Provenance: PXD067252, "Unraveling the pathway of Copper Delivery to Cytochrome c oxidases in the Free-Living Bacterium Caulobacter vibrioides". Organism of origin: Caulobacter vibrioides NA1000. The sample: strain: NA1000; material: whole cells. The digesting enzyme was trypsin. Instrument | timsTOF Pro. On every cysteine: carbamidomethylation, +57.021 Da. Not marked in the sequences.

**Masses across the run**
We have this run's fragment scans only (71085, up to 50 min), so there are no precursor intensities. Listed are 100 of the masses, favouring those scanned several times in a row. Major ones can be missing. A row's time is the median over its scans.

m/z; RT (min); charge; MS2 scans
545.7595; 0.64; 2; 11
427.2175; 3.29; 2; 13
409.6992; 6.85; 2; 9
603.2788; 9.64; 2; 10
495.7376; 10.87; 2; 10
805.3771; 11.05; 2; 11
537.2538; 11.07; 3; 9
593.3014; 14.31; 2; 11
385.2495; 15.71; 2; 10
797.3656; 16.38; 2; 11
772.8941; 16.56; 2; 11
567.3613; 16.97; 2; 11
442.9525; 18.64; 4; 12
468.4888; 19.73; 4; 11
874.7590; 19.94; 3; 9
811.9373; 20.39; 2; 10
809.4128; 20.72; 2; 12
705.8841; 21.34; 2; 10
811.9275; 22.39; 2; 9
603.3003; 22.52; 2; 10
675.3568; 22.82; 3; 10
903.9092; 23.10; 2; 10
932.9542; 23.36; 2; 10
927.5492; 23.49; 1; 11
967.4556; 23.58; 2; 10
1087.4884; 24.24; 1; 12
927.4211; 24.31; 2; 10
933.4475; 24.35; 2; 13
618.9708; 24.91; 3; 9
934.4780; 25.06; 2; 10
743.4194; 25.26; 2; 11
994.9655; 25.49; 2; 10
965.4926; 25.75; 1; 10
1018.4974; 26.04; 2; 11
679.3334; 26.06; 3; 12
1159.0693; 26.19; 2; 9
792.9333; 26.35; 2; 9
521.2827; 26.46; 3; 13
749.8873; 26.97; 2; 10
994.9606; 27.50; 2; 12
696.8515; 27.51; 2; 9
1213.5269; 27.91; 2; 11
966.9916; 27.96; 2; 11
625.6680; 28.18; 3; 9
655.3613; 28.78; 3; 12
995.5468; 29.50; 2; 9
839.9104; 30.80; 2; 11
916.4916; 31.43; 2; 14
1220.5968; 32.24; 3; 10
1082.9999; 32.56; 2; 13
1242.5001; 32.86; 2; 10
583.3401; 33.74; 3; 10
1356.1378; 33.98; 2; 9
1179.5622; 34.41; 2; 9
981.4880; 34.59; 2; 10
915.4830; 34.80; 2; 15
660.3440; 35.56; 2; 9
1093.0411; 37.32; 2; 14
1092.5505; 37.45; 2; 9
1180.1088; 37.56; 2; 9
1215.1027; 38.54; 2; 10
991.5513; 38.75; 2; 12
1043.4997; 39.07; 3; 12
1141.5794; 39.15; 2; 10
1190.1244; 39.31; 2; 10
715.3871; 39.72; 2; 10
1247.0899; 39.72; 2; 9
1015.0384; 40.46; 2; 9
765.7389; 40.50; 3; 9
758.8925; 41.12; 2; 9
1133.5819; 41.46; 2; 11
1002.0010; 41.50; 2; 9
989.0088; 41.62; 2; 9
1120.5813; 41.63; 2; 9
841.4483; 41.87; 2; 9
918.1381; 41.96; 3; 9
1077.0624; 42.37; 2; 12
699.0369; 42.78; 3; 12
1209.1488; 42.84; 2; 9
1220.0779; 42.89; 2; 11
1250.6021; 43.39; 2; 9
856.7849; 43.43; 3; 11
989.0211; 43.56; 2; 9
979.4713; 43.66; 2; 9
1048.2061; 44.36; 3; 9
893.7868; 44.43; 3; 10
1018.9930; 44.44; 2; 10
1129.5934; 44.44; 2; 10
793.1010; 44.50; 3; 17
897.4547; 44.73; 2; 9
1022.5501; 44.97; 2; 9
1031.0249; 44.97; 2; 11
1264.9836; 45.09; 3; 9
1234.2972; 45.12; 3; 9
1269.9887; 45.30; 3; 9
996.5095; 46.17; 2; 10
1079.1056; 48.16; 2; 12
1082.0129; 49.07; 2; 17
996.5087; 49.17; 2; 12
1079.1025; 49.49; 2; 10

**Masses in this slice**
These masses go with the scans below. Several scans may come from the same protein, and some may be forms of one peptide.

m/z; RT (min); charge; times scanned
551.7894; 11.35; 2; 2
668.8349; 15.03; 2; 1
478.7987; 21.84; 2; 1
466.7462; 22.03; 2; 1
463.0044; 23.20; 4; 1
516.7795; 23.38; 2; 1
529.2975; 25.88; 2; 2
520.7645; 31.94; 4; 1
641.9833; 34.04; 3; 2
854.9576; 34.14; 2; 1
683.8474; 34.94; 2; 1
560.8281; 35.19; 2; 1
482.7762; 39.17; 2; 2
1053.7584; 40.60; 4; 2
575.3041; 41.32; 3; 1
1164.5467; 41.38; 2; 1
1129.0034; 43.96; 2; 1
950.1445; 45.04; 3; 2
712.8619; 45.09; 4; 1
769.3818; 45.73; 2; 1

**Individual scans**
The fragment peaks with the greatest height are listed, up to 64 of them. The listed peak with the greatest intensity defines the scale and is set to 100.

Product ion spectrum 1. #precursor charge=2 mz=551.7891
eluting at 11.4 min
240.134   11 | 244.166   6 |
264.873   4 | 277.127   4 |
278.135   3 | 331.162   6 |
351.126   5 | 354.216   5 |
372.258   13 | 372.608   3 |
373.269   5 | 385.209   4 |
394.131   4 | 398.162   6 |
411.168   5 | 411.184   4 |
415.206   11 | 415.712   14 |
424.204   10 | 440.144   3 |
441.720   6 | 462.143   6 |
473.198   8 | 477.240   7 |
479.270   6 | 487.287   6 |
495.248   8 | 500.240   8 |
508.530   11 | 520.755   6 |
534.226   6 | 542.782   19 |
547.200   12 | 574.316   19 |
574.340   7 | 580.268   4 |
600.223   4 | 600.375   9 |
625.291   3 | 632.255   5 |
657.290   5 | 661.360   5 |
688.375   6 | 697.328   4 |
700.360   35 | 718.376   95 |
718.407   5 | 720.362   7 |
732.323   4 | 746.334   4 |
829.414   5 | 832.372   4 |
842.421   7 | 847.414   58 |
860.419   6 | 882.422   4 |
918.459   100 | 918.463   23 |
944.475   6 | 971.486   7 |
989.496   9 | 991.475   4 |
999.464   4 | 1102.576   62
What it could be:
#1 LAAEGSSDKPK - confident, 99%
From: DNA topoisomerase 1 (topA, A0A0H3CA12)
Explained peaks:
918.46,y9
718.38,y7
1102.58,prec
847.41,y8
700.36,y7-H2O
574.32,y5
542.78,prec-H2O++
372.26,y3
415.21,y8-H2O++
424.20,y8++
989.50,y10
495.25,y10++
971.49,y10-H2O
244.17,y2
487.29,y4
331.16,internal SDK
661.36,y6
829.41,y8-H2O
385.21,b4

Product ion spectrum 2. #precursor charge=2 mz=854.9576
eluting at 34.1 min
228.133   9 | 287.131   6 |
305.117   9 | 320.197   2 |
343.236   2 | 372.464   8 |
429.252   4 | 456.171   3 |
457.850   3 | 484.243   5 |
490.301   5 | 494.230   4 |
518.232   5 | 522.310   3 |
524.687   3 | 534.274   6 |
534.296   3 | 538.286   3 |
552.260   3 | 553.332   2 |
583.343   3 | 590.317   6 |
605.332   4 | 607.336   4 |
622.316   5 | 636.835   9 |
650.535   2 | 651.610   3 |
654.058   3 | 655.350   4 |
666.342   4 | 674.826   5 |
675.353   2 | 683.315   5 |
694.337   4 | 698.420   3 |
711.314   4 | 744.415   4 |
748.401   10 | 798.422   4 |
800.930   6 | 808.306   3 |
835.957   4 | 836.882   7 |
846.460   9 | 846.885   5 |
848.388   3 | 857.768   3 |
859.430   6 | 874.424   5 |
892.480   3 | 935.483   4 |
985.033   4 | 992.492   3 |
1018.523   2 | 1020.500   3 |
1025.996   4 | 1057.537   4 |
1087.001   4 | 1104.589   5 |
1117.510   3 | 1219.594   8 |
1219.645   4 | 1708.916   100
What it could be:
#1 LTKFDLGNETSALTAK - fairly confident, 90%
From: DNA topoisomerase 1 (topA, A0A0H3CA12)
Explained peaks:
1708.92,prec
846.46,prec-NH3++
1104.59,y11
490.30,b4
605.33,b5
798.42,y15++
343.24,b3
1018.52,b9

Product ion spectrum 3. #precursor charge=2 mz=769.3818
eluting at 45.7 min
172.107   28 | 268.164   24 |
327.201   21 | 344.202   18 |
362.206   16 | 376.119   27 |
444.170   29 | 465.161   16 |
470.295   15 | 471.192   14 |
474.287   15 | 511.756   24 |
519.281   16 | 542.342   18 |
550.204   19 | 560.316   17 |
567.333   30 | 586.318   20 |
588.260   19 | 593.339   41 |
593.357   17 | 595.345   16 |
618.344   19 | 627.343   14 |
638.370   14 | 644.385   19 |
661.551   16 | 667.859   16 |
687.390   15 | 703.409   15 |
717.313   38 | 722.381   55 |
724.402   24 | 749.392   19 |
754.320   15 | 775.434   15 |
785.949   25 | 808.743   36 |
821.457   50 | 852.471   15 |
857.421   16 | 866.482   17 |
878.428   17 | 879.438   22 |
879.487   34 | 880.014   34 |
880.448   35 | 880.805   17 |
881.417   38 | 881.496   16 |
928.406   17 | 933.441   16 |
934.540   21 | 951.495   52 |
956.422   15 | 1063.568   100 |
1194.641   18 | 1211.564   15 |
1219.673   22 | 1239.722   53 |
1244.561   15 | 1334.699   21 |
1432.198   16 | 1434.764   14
What it could be:
#1 DLDMELVEAYLAR - confident, 99%
From: DNA topoisomerase 1 (topA, A0A0H3CA12)
Explained peaks:
1063.57,y9
722.38,y6
821.46,y7
593.34,y5
717.31,b6
376.12,internal DME
934.54,y8
1194.64,y10

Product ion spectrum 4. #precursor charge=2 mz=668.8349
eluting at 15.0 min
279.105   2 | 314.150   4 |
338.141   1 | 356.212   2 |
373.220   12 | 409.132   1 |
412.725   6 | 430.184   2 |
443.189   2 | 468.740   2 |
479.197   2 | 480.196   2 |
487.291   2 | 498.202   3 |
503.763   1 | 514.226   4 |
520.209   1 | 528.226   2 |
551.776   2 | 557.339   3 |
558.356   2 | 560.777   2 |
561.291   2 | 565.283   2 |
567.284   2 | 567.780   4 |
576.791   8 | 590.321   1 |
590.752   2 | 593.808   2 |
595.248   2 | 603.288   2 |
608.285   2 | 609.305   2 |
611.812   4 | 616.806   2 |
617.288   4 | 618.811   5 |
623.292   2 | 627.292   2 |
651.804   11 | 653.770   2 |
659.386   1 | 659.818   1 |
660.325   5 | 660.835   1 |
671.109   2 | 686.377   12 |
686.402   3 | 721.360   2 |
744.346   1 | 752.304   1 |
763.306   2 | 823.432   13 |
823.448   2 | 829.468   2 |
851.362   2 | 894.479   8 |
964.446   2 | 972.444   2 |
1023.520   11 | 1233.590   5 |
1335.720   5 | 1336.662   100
What it could be:
#1 NAQEAHEAIRPT - confident, 99%
From: DNA topoisomerase 1 (topA, A0A0H3CA12)
Explained peaks:
1336.66,prec
686.38,y6
373.22,y3
1023.52,y9
894.48,y8
660.33,prec-NH3++
514.23,b5
567.78,y10-NH3++
314.15,b3
611.81,y11++
557.34,y5
823.45,y7
560.78,b10++
964.45,b9
443.19,b4
609.31,b11++
551.78,b10-H2O++
763.31,b7-NH3
851.36,b8
567.28,y10-H2O++

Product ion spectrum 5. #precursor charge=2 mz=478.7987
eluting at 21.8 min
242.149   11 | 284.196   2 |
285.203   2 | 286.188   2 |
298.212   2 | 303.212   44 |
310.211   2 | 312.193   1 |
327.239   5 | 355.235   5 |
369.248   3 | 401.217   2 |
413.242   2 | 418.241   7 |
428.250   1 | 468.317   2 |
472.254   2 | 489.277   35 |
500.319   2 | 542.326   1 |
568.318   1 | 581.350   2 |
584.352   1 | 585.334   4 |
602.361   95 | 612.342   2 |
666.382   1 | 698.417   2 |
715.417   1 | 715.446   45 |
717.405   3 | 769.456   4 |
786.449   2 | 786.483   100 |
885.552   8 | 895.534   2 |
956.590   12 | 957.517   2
What it could be:
#1 AVAILADKR - confident, 99%
From: DNA topoisomerase 1 (topA, A0A0H3CA12)
Explained peaks:
786.48,y7
602.36,y5
715.45,y6
303.21,y2
489.28,y4
956.59,prec
242.15,b3
885.55,y8
418.24,y3
355.24,b4
327.24,a4
769.46,y7-NH3
585.33,y5-NH3
369.25,internal AILA
298.21,internal AIL
698.42,y6-NH3
401.22,y3-NH3
413.24,internal ILAD
284.20,internal VAI
468.32,b5
472.25,y4-NH3
286.19,y2-NH3
285.20,y2-H2O
584.35,y5-H2O
428.25,internal LADK

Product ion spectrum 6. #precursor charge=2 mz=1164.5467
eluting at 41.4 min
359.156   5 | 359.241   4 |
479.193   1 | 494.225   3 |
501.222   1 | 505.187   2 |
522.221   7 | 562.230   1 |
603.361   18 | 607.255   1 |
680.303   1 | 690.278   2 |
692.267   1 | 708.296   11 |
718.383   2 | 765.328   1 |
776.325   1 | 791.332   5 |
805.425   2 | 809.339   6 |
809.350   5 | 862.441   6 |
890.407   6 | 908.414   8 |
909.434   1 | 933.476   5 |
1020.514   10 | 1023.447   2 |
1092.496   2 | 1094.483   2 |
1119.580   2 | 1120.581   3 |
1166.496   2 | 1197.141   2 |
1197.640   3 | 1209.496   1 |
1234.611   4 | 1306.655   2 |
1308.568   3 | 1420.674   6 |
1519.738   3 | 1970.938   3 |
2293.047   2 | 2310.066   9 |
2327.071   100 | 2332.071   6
What it could be:
#1 TQEYWTVDADVSAGSDPFLAR - confident, 99%
From: DNA topoisomerase 1 (topA, A0A0H3CA12)
Explained peaks:
603.36,y5
708.30,b5
1020.51,y10
908.41,b7
522.22,b4
862.44,y8
890.41,b7-H2O
1420.67,y14
359.16,b3
809.35,b6
791.33,b6-H2O
933.48,y9
1234.61,y12
359.24,y3
1519.74,y15
494.23,a4
1308.57,b11
1120.58,y11 iso1
1023.45,b8
690.28,b5-H2O
1119.58,y11
718.38,y6
1094.48,b9
805.43,y7
505.19,b4-NH3
680.30,a5
607.26,internal QEYW
479.19,internal EYW
1209.50,b10

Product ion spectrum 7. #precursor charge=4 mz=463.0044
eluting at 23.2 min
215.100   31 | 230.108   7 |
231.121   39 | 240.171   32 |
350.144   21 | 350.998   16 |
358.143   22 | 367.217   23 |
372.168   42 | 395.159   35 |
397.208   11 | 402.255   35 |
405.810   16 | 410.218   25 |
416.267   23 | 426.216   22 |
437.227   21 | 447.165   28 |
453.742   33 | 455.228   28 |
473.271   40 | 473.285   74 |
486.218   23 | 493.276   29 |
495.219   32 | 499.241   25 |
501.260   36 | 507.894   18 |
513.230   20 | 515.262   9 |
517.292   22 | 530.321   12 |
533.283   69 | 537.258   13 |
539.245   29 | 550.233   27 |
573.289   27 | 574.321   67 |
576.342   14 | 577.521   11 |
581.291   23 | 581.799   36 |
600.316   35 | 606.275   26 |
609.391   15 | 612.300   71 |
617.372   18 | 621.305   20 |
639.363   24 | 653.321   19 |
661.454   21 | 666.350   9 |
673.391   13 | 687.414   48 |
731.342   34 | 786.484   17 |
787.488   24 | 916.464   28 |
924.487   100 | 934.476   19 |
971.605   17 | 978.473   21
What it could be:
#1 EVGKHPDDGKVITAGLGR - fairly confident, 90%
From: DNA topoisomerase 1 (topA, A0A0H3CA12)
Explained peaks:
473.29,y5
612.30,internal PDDGKV
533.28,b5-H2O
687.41,y7
581.80,b11++
573.29,b11-NH3++
350.14,internal HPD
513.23,internal PDDGK
786.48,y8
971.61,y10
397.21,b4-NH3

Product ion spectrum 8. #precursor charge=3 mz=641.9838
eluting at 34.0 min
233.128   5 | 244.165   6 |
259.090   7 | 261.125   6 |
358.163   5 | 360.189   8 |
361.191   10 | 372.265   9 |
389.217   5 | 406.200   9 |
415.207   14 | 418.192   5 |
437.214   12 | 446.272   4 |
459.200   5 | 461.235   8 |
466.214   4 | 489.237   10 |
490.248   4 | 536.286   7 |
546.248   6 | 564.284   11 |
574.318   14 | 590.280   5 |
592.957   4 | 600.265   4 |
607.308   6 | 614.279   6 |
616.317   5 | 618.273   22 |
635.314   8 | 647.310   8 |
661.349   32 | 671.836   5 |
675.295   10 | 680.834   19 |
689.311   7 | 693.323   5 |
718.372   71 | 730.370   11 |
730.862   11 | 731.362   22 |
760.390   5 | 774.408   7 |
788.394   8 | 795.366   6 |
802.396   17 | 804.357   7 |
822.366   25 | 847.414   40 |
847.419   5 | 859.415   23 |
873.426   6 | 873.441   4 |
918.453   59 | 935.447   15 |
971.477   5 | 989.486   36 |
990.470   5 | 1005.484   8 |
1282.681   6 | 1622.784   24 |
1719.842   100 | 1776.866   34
Compared with scan 1, this peptide measures about 821.37 Da heavier. Shared peaks include that scan's y2, y3, y5, y6, y7, y8, y9 and y10.
What it could be:
#1 FGPYVEELAAEGSSDKPK - confident, 99%
From: DNA topoisomerase 1 (topA, A0A0H3CA12)
Explained peaks:
1719.84,y16
718.37,y7
918.45,y9
847.41,y8
989.49,y10
1776.87,y17
661.35,y6
822.37,b7
1622.78,y15
618.27,internal PYVEE
731.36,internal PYVEEL
680.83,y13++
935.45,b8
415.21,y8-H2O++
574.32,y5
564.28,b5
730.37,y14++
489.24,internal PYVE
372.27,y3
360.19,internal PYV
259.09,internal EE
536.29,a5
804.36,b7-H2O
261.13,internal PY
244.17,y2
607.31,y12-H2O++
671.84,y13-H2O++
358.16,internal VEE
418.19,internal SSDK
616.32,y12++
971.48,y10-H2O
693.32,b6
233.13,internal PY-CO
592.96,y17+++

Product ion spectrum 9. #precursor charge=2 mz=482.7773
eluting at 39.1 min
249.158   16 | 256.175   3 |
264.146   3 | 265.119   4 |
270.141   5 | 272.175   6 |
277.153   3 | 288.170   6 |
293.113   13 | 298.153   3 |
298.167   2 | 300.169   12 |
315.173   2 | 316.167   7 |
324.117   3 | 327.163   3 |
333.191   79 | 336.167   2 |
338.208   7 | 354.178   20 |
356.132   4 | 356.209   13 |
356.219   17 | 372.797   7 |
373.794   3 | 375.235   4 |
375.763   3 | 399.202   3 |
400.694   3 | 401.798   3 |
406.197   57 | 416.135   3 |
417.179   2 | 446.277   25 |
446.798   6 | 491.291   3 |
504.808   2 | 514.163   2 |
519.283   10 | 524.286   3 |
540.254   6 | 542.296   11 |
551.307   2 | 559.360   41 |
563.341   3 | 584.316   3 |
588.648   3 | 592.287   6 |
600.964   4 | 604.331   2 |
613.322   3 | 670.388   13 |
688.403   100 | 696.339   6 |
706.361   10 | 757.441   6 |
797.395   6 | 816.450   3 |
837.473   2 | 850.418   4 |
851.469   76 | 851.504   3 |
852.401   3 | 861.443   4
What it could be:
#1 LYELIWK - confident, 99%
From: DNA topoisomerase 1 (topA, A0A0H3CA12)
Explained peaks:
688.40,y5
333.19,y2
851.47,y6
406.20,b3
559.36,y4
446.28,y3
356.22,internal ELI
249.16,a2
670.39,y5-H2O
293.11,internal YE
300.17,internal IW
542.30,internal ELIW
519.28,b4
338.21,internal ELI-H2O
316.17,y2-NH3
272.18,internal IW-CO
265.12,internal YE-CO
277.15,b2

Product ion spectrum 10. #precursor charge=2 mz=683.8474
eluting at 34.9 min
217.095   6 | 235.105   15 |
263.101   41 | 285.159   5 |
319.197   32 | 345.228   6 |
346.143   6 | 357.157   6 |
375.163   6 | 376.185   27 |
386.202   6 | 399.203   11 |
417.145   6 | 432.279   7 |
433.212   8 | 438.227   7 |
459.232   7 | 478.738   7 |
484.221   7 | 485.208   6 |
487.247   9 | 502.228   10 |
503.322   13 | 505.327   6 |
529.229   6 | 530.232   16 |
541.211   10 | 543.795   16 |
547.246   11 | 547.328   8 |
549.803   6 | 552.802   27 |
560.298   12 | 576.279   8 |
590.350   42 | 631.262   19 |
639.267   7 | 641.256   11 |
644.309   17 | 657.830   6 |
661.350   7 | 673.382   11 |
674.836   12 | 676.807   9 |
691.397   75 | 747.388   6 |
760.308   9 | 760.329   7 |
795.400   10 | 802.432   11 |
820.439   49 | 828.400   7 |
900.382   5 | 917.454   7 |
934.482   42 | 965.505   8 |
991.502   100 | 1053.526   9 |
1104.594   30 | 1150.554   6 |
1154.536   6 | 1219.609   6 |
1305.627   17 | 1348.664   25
What it could be:
#1 FDLGNETSALTAK - confident, 99%
From: DNA topoisomerase 1 (topA, A0A0H3CA12)
Explained peaks:
991.50,y10
691.40,y7
820.44,y8
934.48,y9
590.35,y6
263.10,b2
319.20,y3
1104.59,y11
376.19,b3
552.80,y11++
530.23,b5-NH3
543.80,y11-H2O++
235.11,a2
503.32,y5
674.84,prec-H2O++
802.43,y8-H2O
673.38,y7-H2O
547.25,b5
487.25,y10-H2O++
760.31,b7-NH3
433.21,b4
917.45,y9-NH3
432.28,y4
459.23,y9-NH3++
1219.61,y12

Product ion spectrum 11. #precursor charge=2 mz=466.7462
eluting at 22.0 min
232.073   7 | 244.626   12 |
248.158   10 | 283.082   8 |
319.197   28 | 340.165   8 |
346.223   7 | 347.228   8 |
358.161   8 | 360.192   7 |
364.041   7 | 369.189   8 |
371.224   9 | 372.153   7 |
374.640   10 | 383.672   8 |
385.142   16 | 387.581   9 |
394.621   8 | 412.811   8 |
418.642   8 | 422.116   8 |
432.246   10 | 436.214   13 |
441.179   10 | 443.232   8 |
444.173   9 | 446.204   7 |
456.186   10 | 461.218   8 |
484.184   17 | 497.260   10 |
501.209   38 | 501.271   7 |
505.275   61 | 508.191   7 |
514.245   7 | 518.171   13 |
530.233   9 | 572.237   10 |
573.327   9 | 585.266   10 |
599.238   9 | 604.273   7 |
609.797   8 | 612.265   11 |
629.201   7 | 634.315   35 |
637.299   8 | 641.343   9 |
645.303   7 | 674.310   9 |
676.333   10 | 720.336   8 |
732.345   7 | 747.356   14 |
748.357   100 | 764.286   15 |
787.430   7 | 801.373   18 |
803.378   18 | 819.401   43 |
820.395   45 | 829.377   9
What it could be:
#1 LANEWATK - confident, 99%
From: 2-dehydro-3-deoxy-D-gluconate 5-dehydrogenase (CCNA_01559, A0A0H3C8A2)
Explained peaks:
748.36,y6
505.28,y4
819.40,y7
501.21,internal ANEW
634.32,y5
319.20,y3
801.37,y7-H2O
244.63,y4-NH3++
248.16,y2

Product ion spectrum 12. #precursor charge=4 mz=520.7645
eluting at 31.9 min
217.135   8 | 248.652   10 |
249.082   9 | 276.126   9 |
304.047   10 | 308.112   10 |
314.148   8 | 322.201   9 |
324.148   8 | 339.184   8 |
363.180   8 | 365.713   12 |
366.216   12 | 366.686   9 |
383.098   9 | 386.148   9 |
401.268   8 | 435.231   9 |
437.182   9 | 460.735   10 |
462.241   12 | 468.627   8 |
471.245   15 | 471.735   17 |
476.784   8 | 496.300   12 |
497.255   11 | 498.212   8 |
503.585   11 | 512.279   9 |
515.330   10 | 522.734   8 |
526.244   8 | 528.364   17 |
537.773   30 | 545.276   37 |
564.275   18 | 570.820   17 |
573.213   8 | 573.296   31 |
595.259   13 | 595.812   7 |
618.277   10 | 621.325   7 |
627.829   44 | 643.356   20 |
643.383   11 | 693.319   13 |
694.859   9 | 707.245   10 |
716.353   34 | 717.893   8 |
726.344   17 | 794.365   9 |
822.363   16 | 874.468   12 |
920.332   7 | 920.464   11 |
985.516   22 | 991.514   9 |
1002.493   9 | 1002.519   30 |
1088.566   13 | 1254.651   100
Against scan 8, this peptide measures about 156.10 Da heavier. The peaks in common include scan 8's b5, b6 and b7. Moved by the same mass: scan 8's y3 to 528.36 (y4 here), y7 to 874.47 (y8 here).
What it could be:
#1 FGPYVEELAAEGSSDKPKR - confident, 99%
From: DNA topoisomerase 1 (topA, A0A0H3CA12)
Explained peaks:
573.30,y11++
537.77,y10++
985.52,y9-H2O
564.28,b5
528.36,y4
822.36,b7
471.25,internal VEEL
693.32,b6
365.71,y6++
874.47,y8
643.38,y5
618.28,internal PYVEE
794.37,a7
322.20,y5++
621.33,y12-NH3++

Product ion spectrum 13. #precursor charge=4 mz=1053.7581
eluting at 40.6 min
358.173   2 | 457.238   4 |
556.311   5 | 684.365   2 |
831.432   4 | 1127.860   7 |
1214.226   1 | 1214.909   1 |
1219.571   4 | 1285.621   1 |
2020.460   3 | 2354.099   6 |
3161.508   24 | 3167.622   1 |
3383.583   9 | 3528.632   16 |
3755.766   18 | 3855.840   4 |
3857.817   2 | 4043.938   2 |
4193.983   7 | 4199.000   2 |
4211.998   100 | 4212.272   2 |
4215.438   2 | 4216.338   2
What it could be:
#1 ATGQVVQFPGYLAVYEEGRDDEGDEDSARLPAITEGASAK - tentative, 60%
#2 another sequence or form - tentative, 40%
From: DNA topoisomerase 1 (topA, A0A0H3CA12), if the peptide is right
Explained peaks:
4212.00,prec
3755.77,y35
3528.63,y33
1127.86,y32+++
556.31,b6
1219.57,y34+++
831.43,b8
457.24,b5
2020.46,y38++
684.37,b7
358.17,b4
1285.62,y36+++

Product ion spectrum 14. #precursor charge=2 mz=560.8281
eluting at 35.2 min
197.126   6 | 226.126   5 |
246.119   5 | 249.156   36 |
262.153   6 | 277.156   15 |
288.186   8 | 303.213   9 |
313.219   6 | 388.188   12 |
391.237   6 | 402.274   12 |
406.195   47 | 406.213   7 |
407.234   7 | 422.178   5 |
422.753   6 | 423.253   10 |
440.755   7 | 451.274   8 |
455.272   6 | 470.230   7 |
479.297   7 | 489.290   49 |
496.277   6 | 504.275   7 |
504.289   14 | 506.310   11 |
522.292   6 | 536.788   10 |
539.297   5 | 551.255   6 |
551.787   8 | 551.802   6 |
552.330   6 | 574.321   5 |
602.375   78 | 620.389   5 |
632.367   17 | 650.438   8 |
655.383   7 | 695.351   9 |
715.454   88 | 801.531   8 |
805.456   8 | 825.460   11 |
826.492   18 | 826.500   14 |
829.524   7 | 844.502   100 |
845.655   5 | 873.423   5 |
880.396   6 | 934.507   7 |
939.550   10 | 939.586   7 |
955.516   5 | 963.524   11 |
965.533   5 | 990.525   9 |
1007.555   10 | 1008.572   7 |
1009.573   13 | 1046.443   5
Relative to scan 9, this peptide measures about 156.10 Da heavier. Recurring here: scan 9's b2 and b3. Moved by the same mass: that scan's y2 to 489.29 (y3 here), y3 to 602.38 (y4 here), y4 to 715.45 (y5 here), y5 to 844.50 (y6 here), y6 to 1007.56 (y7 here).
What it could be:
#1 LYELIWKR - confident, 99%
From: DNA topoisomerase 1 (topA, A0A0H3CA12)
Explained peaks:
844.50,y6
715.45,y5
602.38,y4
489.29,y3
406.20,b3
249.16,a2
826.49,y6-H2O
632.37,b5
277.16,b2
504.29,y7++
388.19,b3-H2O
1007.56,y7
990.53,y7-NH3
303.21,y2
422.75,y6++

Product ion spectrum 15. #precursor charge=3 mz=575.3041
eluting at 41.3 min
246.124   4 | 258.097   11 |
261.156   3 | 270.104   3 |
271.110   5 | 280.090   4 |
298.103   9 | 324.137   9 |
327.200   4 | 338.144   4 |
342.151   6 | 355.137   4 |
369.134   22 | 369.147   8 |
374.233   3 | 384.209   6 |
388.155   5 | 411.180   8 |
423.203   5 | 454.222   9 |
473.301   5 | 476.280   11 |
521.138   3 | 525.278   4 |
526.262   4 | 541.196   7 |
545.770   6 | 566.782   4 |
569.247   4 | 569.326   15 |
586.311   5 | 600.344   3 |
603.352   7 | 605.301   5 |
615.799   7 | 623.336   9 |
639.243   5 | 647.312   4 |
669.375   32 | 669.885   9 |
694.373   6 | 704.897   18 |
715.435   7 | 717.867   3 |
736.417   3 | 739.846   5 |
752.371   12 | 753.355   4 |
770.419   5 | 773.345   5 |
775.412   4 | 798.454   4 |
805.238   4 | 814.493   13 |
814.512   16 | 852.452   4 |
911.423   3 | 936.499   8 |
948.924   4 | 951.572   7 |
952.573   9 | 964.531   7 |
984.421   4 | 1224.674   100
What it could be:
#1 EGEAISWHVLEVLNK - confident, 99%
From: DNA topoisomerase 1 (topA, A0A0H3CA12)
Explained peaks:
1224.67,y10
669.38,y11++
704.90,y12++
814.51,y7
569.33,y9++
476.28,y8++
298.10,b3-H2O
411.18,internal SWH
369.15,b4-H2O
951.57,y8
715.44,y6
473.30,y4
773.35,b7
569.25,b6-H2O
327.20,internal VLN
261.16,y2
374.23,y3

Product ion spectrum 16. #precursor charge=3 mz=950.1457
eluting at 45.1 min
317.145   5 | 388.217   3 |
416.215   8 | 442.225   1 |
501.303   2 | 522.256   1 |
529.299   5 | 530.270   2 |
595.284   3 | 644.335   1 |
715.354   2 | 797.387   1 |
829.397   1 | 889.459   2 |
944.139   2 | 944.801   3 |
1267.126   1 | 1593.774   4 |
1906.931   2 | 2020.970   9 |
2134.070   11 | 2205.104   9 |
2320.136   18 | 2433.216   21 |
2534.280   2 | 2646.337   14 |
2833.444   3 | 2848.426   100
What it could be:
#1 TTNVLDALNEALGPHIFPDKGDGSNPR - fairly confident, 90%
From: DNA topoisomerase 1 (topA, A0A0H3CA12)
Explained peaks:
2848.43,prec
2433.22,y23
2320.14,y22
2646.34,y25
2134.07,y20
2205.10,y21
2020.97,y19
416.22,b4
529.30,b5
317.15,b3
1593.77,y15
388.22,a4
595.28,y11++
715.35,b7
501.30,a5
1906.93,y18
944.14,prec-H2O+++
530.27,y5
889.46,y17++
644.34,b6
797.39,y15++

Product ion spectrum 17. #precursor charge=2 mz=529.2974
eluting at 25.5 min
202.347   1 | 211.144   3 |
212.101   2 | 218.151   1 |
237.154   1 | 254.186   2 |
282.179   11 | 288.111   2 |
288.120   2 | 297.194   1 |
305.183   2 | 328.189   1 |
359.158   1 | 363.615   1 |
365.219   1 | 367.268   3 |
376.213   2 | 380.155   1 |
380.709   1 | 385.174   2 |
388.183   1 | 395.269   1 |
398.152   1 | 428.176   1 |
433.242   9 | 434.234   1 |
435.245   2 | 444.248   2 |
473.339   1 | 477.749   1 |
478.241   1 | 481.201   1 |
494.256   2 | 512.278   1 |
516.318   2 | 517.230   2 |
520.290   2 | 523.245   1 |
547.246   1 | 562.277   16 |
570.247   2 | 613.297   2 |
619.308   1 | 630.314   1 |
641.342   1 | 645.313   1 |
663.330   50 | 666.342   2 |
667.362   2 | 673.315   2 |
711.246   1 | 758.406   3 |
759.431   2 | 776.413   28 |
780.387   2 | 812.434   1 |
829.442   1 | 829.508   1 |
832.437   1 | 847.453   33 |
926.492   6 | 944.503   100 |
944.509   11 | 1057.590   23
What it could be:
#1 LPAITEGASAK - confident, 99%
From: DNA topoisomerase 1 (topA, A0A0H3CA12)
Explained peaks:
944.50,y10
663.33,y7
847.45,y9
776.41,y8
1057.59,prec
562.28,y6
282.18,b3
433.24,y5
926.49,y10-H2O
211.14,b2
758.41,y8-H2O
367.27,a4
254.19,a3
288.12,internal TEG
520.29,prec-H2O++
376.21,y4
305.18,y3
395.27,b4
829.44,y9-H2O
359.16,internal TEGA
645.31,y7-H2O
218.15,y2

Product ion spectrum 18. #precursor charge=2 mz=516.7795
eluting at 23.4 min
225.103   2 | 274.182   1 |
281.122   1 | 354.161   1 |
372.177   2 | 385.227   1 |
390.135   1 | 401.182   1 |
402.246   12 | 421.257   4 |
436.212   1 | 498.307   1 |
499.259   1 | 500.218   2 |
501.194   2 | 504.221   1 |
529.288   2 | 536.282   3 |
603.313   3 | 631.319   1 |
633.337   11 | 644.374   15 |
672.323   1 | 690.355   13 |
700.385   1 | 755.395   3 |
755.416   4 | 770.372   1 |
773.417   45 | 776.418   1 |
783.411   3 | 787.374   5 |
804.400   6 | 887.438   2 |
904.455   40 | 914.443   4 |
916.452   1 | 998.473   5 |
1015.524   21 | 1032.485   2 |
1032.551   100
What it could be:
#1 KMEELGIGR - confident, 99%
From: DNA topoisomerase 1 (topA, A0A0H3CA12)
Explained peaks:
1032.55,prec
773.42,y7
904.46,y8
644.37,y6
402.25,y4
783.41,b7-H2O
887.44,y8-NH3
372.18,internal EEL
500.22,b4-H2O
390.14,internal MEE
631.32,b5
498.31,y5-NH3

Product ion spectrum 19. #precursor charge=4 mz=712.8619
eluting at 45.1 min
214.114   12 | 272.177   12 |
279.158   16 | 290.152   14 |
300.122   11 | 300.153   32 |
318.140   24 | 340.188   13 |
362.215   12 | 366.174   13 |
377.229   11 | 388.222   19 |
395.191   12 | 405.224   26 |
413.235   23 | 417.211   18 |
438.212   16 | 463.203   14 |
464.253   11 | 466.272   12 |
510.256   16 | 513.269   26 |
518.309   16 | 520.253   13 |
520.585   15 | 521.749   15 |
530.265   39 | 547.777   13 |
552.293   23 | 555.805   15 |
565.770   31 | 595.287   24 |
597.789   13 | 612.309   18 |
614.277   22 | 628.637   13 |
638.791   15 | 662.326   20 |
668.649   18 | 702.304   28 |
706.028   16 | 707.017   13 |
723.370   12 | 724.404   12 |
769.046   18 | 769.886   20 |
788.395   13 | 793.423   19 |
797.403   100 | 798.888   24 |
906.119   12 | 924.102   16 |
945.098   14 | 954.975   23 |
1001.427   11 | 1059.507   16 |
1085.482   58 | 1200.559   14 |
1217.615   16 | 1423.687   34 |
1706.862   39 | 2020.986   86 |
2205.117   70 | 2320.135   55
The same neutral mass as scan 16, at another charge and at about the same time. Shared peaks include that scan's y5, y11++, y15++, y19, y21 and y22.
What it could be:
#1 TTNVLDALNEALGPHIFPDKGDGSNPR - fairly confident, 90%
From: DNA topoisomerase 1 (topA, A0A0H3CA12)
Explained peaks:
797.40,y15++
2020.99,y19
2205.12,y21
2320.14,y22
530.27,y5
1706.86,y16
300.15,internal LDA
702.30,y7
405.22,internal LGPH
595.29,y11++
521.75,y10++
788.40,y15-H2O++
300.12,b3-NH3

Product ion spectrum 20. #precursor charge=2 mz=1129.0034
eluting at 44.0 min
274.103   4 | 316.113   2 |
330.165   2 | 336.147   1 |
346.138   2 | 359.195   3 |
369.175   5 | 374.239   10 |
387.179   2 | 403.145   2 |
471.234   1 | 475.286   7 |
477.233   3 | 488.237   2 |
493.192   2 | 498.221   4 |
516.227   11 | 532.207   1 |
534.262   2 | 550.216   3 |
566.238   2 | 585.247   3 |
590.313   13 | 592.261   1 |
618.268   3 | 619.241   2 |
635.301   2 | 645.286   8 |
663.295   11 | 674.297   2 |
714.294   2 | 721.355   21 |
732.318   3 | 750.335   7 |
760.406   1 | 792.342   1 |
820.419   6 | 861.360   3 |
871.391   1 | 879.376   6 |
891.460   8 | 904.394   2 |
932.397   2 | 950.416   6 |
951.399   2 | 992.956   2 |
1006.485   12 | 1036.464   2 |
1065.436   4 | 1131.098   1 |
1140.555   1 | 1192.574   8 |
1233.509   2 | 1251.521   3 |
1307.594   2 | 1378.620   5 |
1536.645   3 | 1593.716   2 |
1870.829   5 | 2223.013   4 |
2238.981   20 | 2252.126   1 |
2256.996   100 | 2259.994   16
What it could be:
#1 ADSIEFSEADWDAVMDTNLK - confident, 99%
From: 2-dehydro-3-deoxy-D-gluconate 5-dehydrogenase (CCNA_01559, A0A0H3C8A2)
Explained peaks:
2257.00,prec
721.36,y6
590.31,y5
1006.49,y9
516.23,b5
663.30,b6
374.24,y3
891.46,y8
645.29,b6-H2O
1192.57,y10
475.29,y4
750.34,b7
879.38,b8
950.42,b9
820.42,y7
369.18,b4-H2O
1378.62,y12
1870.83,y16
274.10,b3
498.22,b5-H2O
1065.44,b10
732.32,b7-H2O
477.23,internal SIEF
1251.52,b11
861.36,b8-H2O
1536.65,b14
488.24,a5
932.40,b9-H2O
403.15,internal SEAD
635.30,a6
316.11,internal EAD
1307.59,y11
493.19,internal EFSE
330.17,internal SIE
1233.51,b11-H2O
871.39,y15++

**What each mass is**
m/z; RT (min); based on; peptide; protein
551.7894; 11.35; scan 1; LAAEGSSDKPK; topA
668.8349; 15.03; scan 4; NAQEAHEAIRPT; topA
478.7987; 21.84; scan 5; AVAILADKR; topA
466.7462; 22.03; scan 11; LANEWATK; 2-dehydro-3-deoxy-D-gluconate 5-dehydrogenase (A0A0H3C8A2)
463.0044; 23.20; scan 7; EVGKHPDDGKVITAGLGR; topA
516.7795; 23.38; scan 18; KMEELGIGR; topA
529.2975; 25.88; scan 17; LPAITEGASAK; topA
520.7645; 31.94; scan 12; FGPYVEELAAEGSSDKPKR; topA
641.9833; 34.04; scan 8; FGPYVEELAAEGSSDKPK; topA
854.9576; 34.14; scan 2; LTKFDLGNETSALTAK; topA
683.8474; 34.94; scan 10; FDLGNETSALTAK; topA
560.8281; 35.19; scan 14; LYELIWKR; topA
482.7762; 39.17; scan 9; LYELIWK; topA
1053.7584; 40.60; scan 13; ATGQVVQFPGYLAVYEEGRDDEGDEDSARLPAITEGASAK (uncertain); topA, if the peptide is right
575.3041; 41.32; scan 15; EGEAISWHVLEVLNK; topA
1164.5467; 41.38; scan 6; TQEYWTVDADVSAGSDPFLAR; topA
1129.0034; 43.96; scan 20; ADSIEFSEADWDAVMDTNLK; 2-dehydro-3-deoxy-D-gluconate 5-dehydrogenase (A0A0H3C8A2)
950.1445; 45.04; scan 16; TTNVLDALNEALGPHIFPDKGDGSNPR; topA
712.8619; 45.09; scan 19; TTNVLDALNEALGPHIFPDKGDGSNPR; topA
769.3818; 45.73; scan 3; DLDMELVEAYLAR; topA

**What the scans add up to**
- Scans 1, 2, 3, 4, 5, 6, 7, 8, 9, 10, 12, 14, 15, 16, 17, 18 and 19: 16 peptides of DNA topoisomerase 1 (topA, A0A0H3CA12). These scans cover residues 84-98, 129-141, 189-209, 218-233, 344-355, 373-380, 438-448, 473-481, 571-597, 665-683, 709-726 and 754-762 of its 899 residues. Scan 13 may belong here too.
- Scans 11 and 20: 2 peptides of 2-dehydro-3-deoxy-D-gluconate 5-dehydrogenase (CCNA_01559, A0A0H3C8A2). These scans cover residues 98-117 and 174-181 of its 255 residues.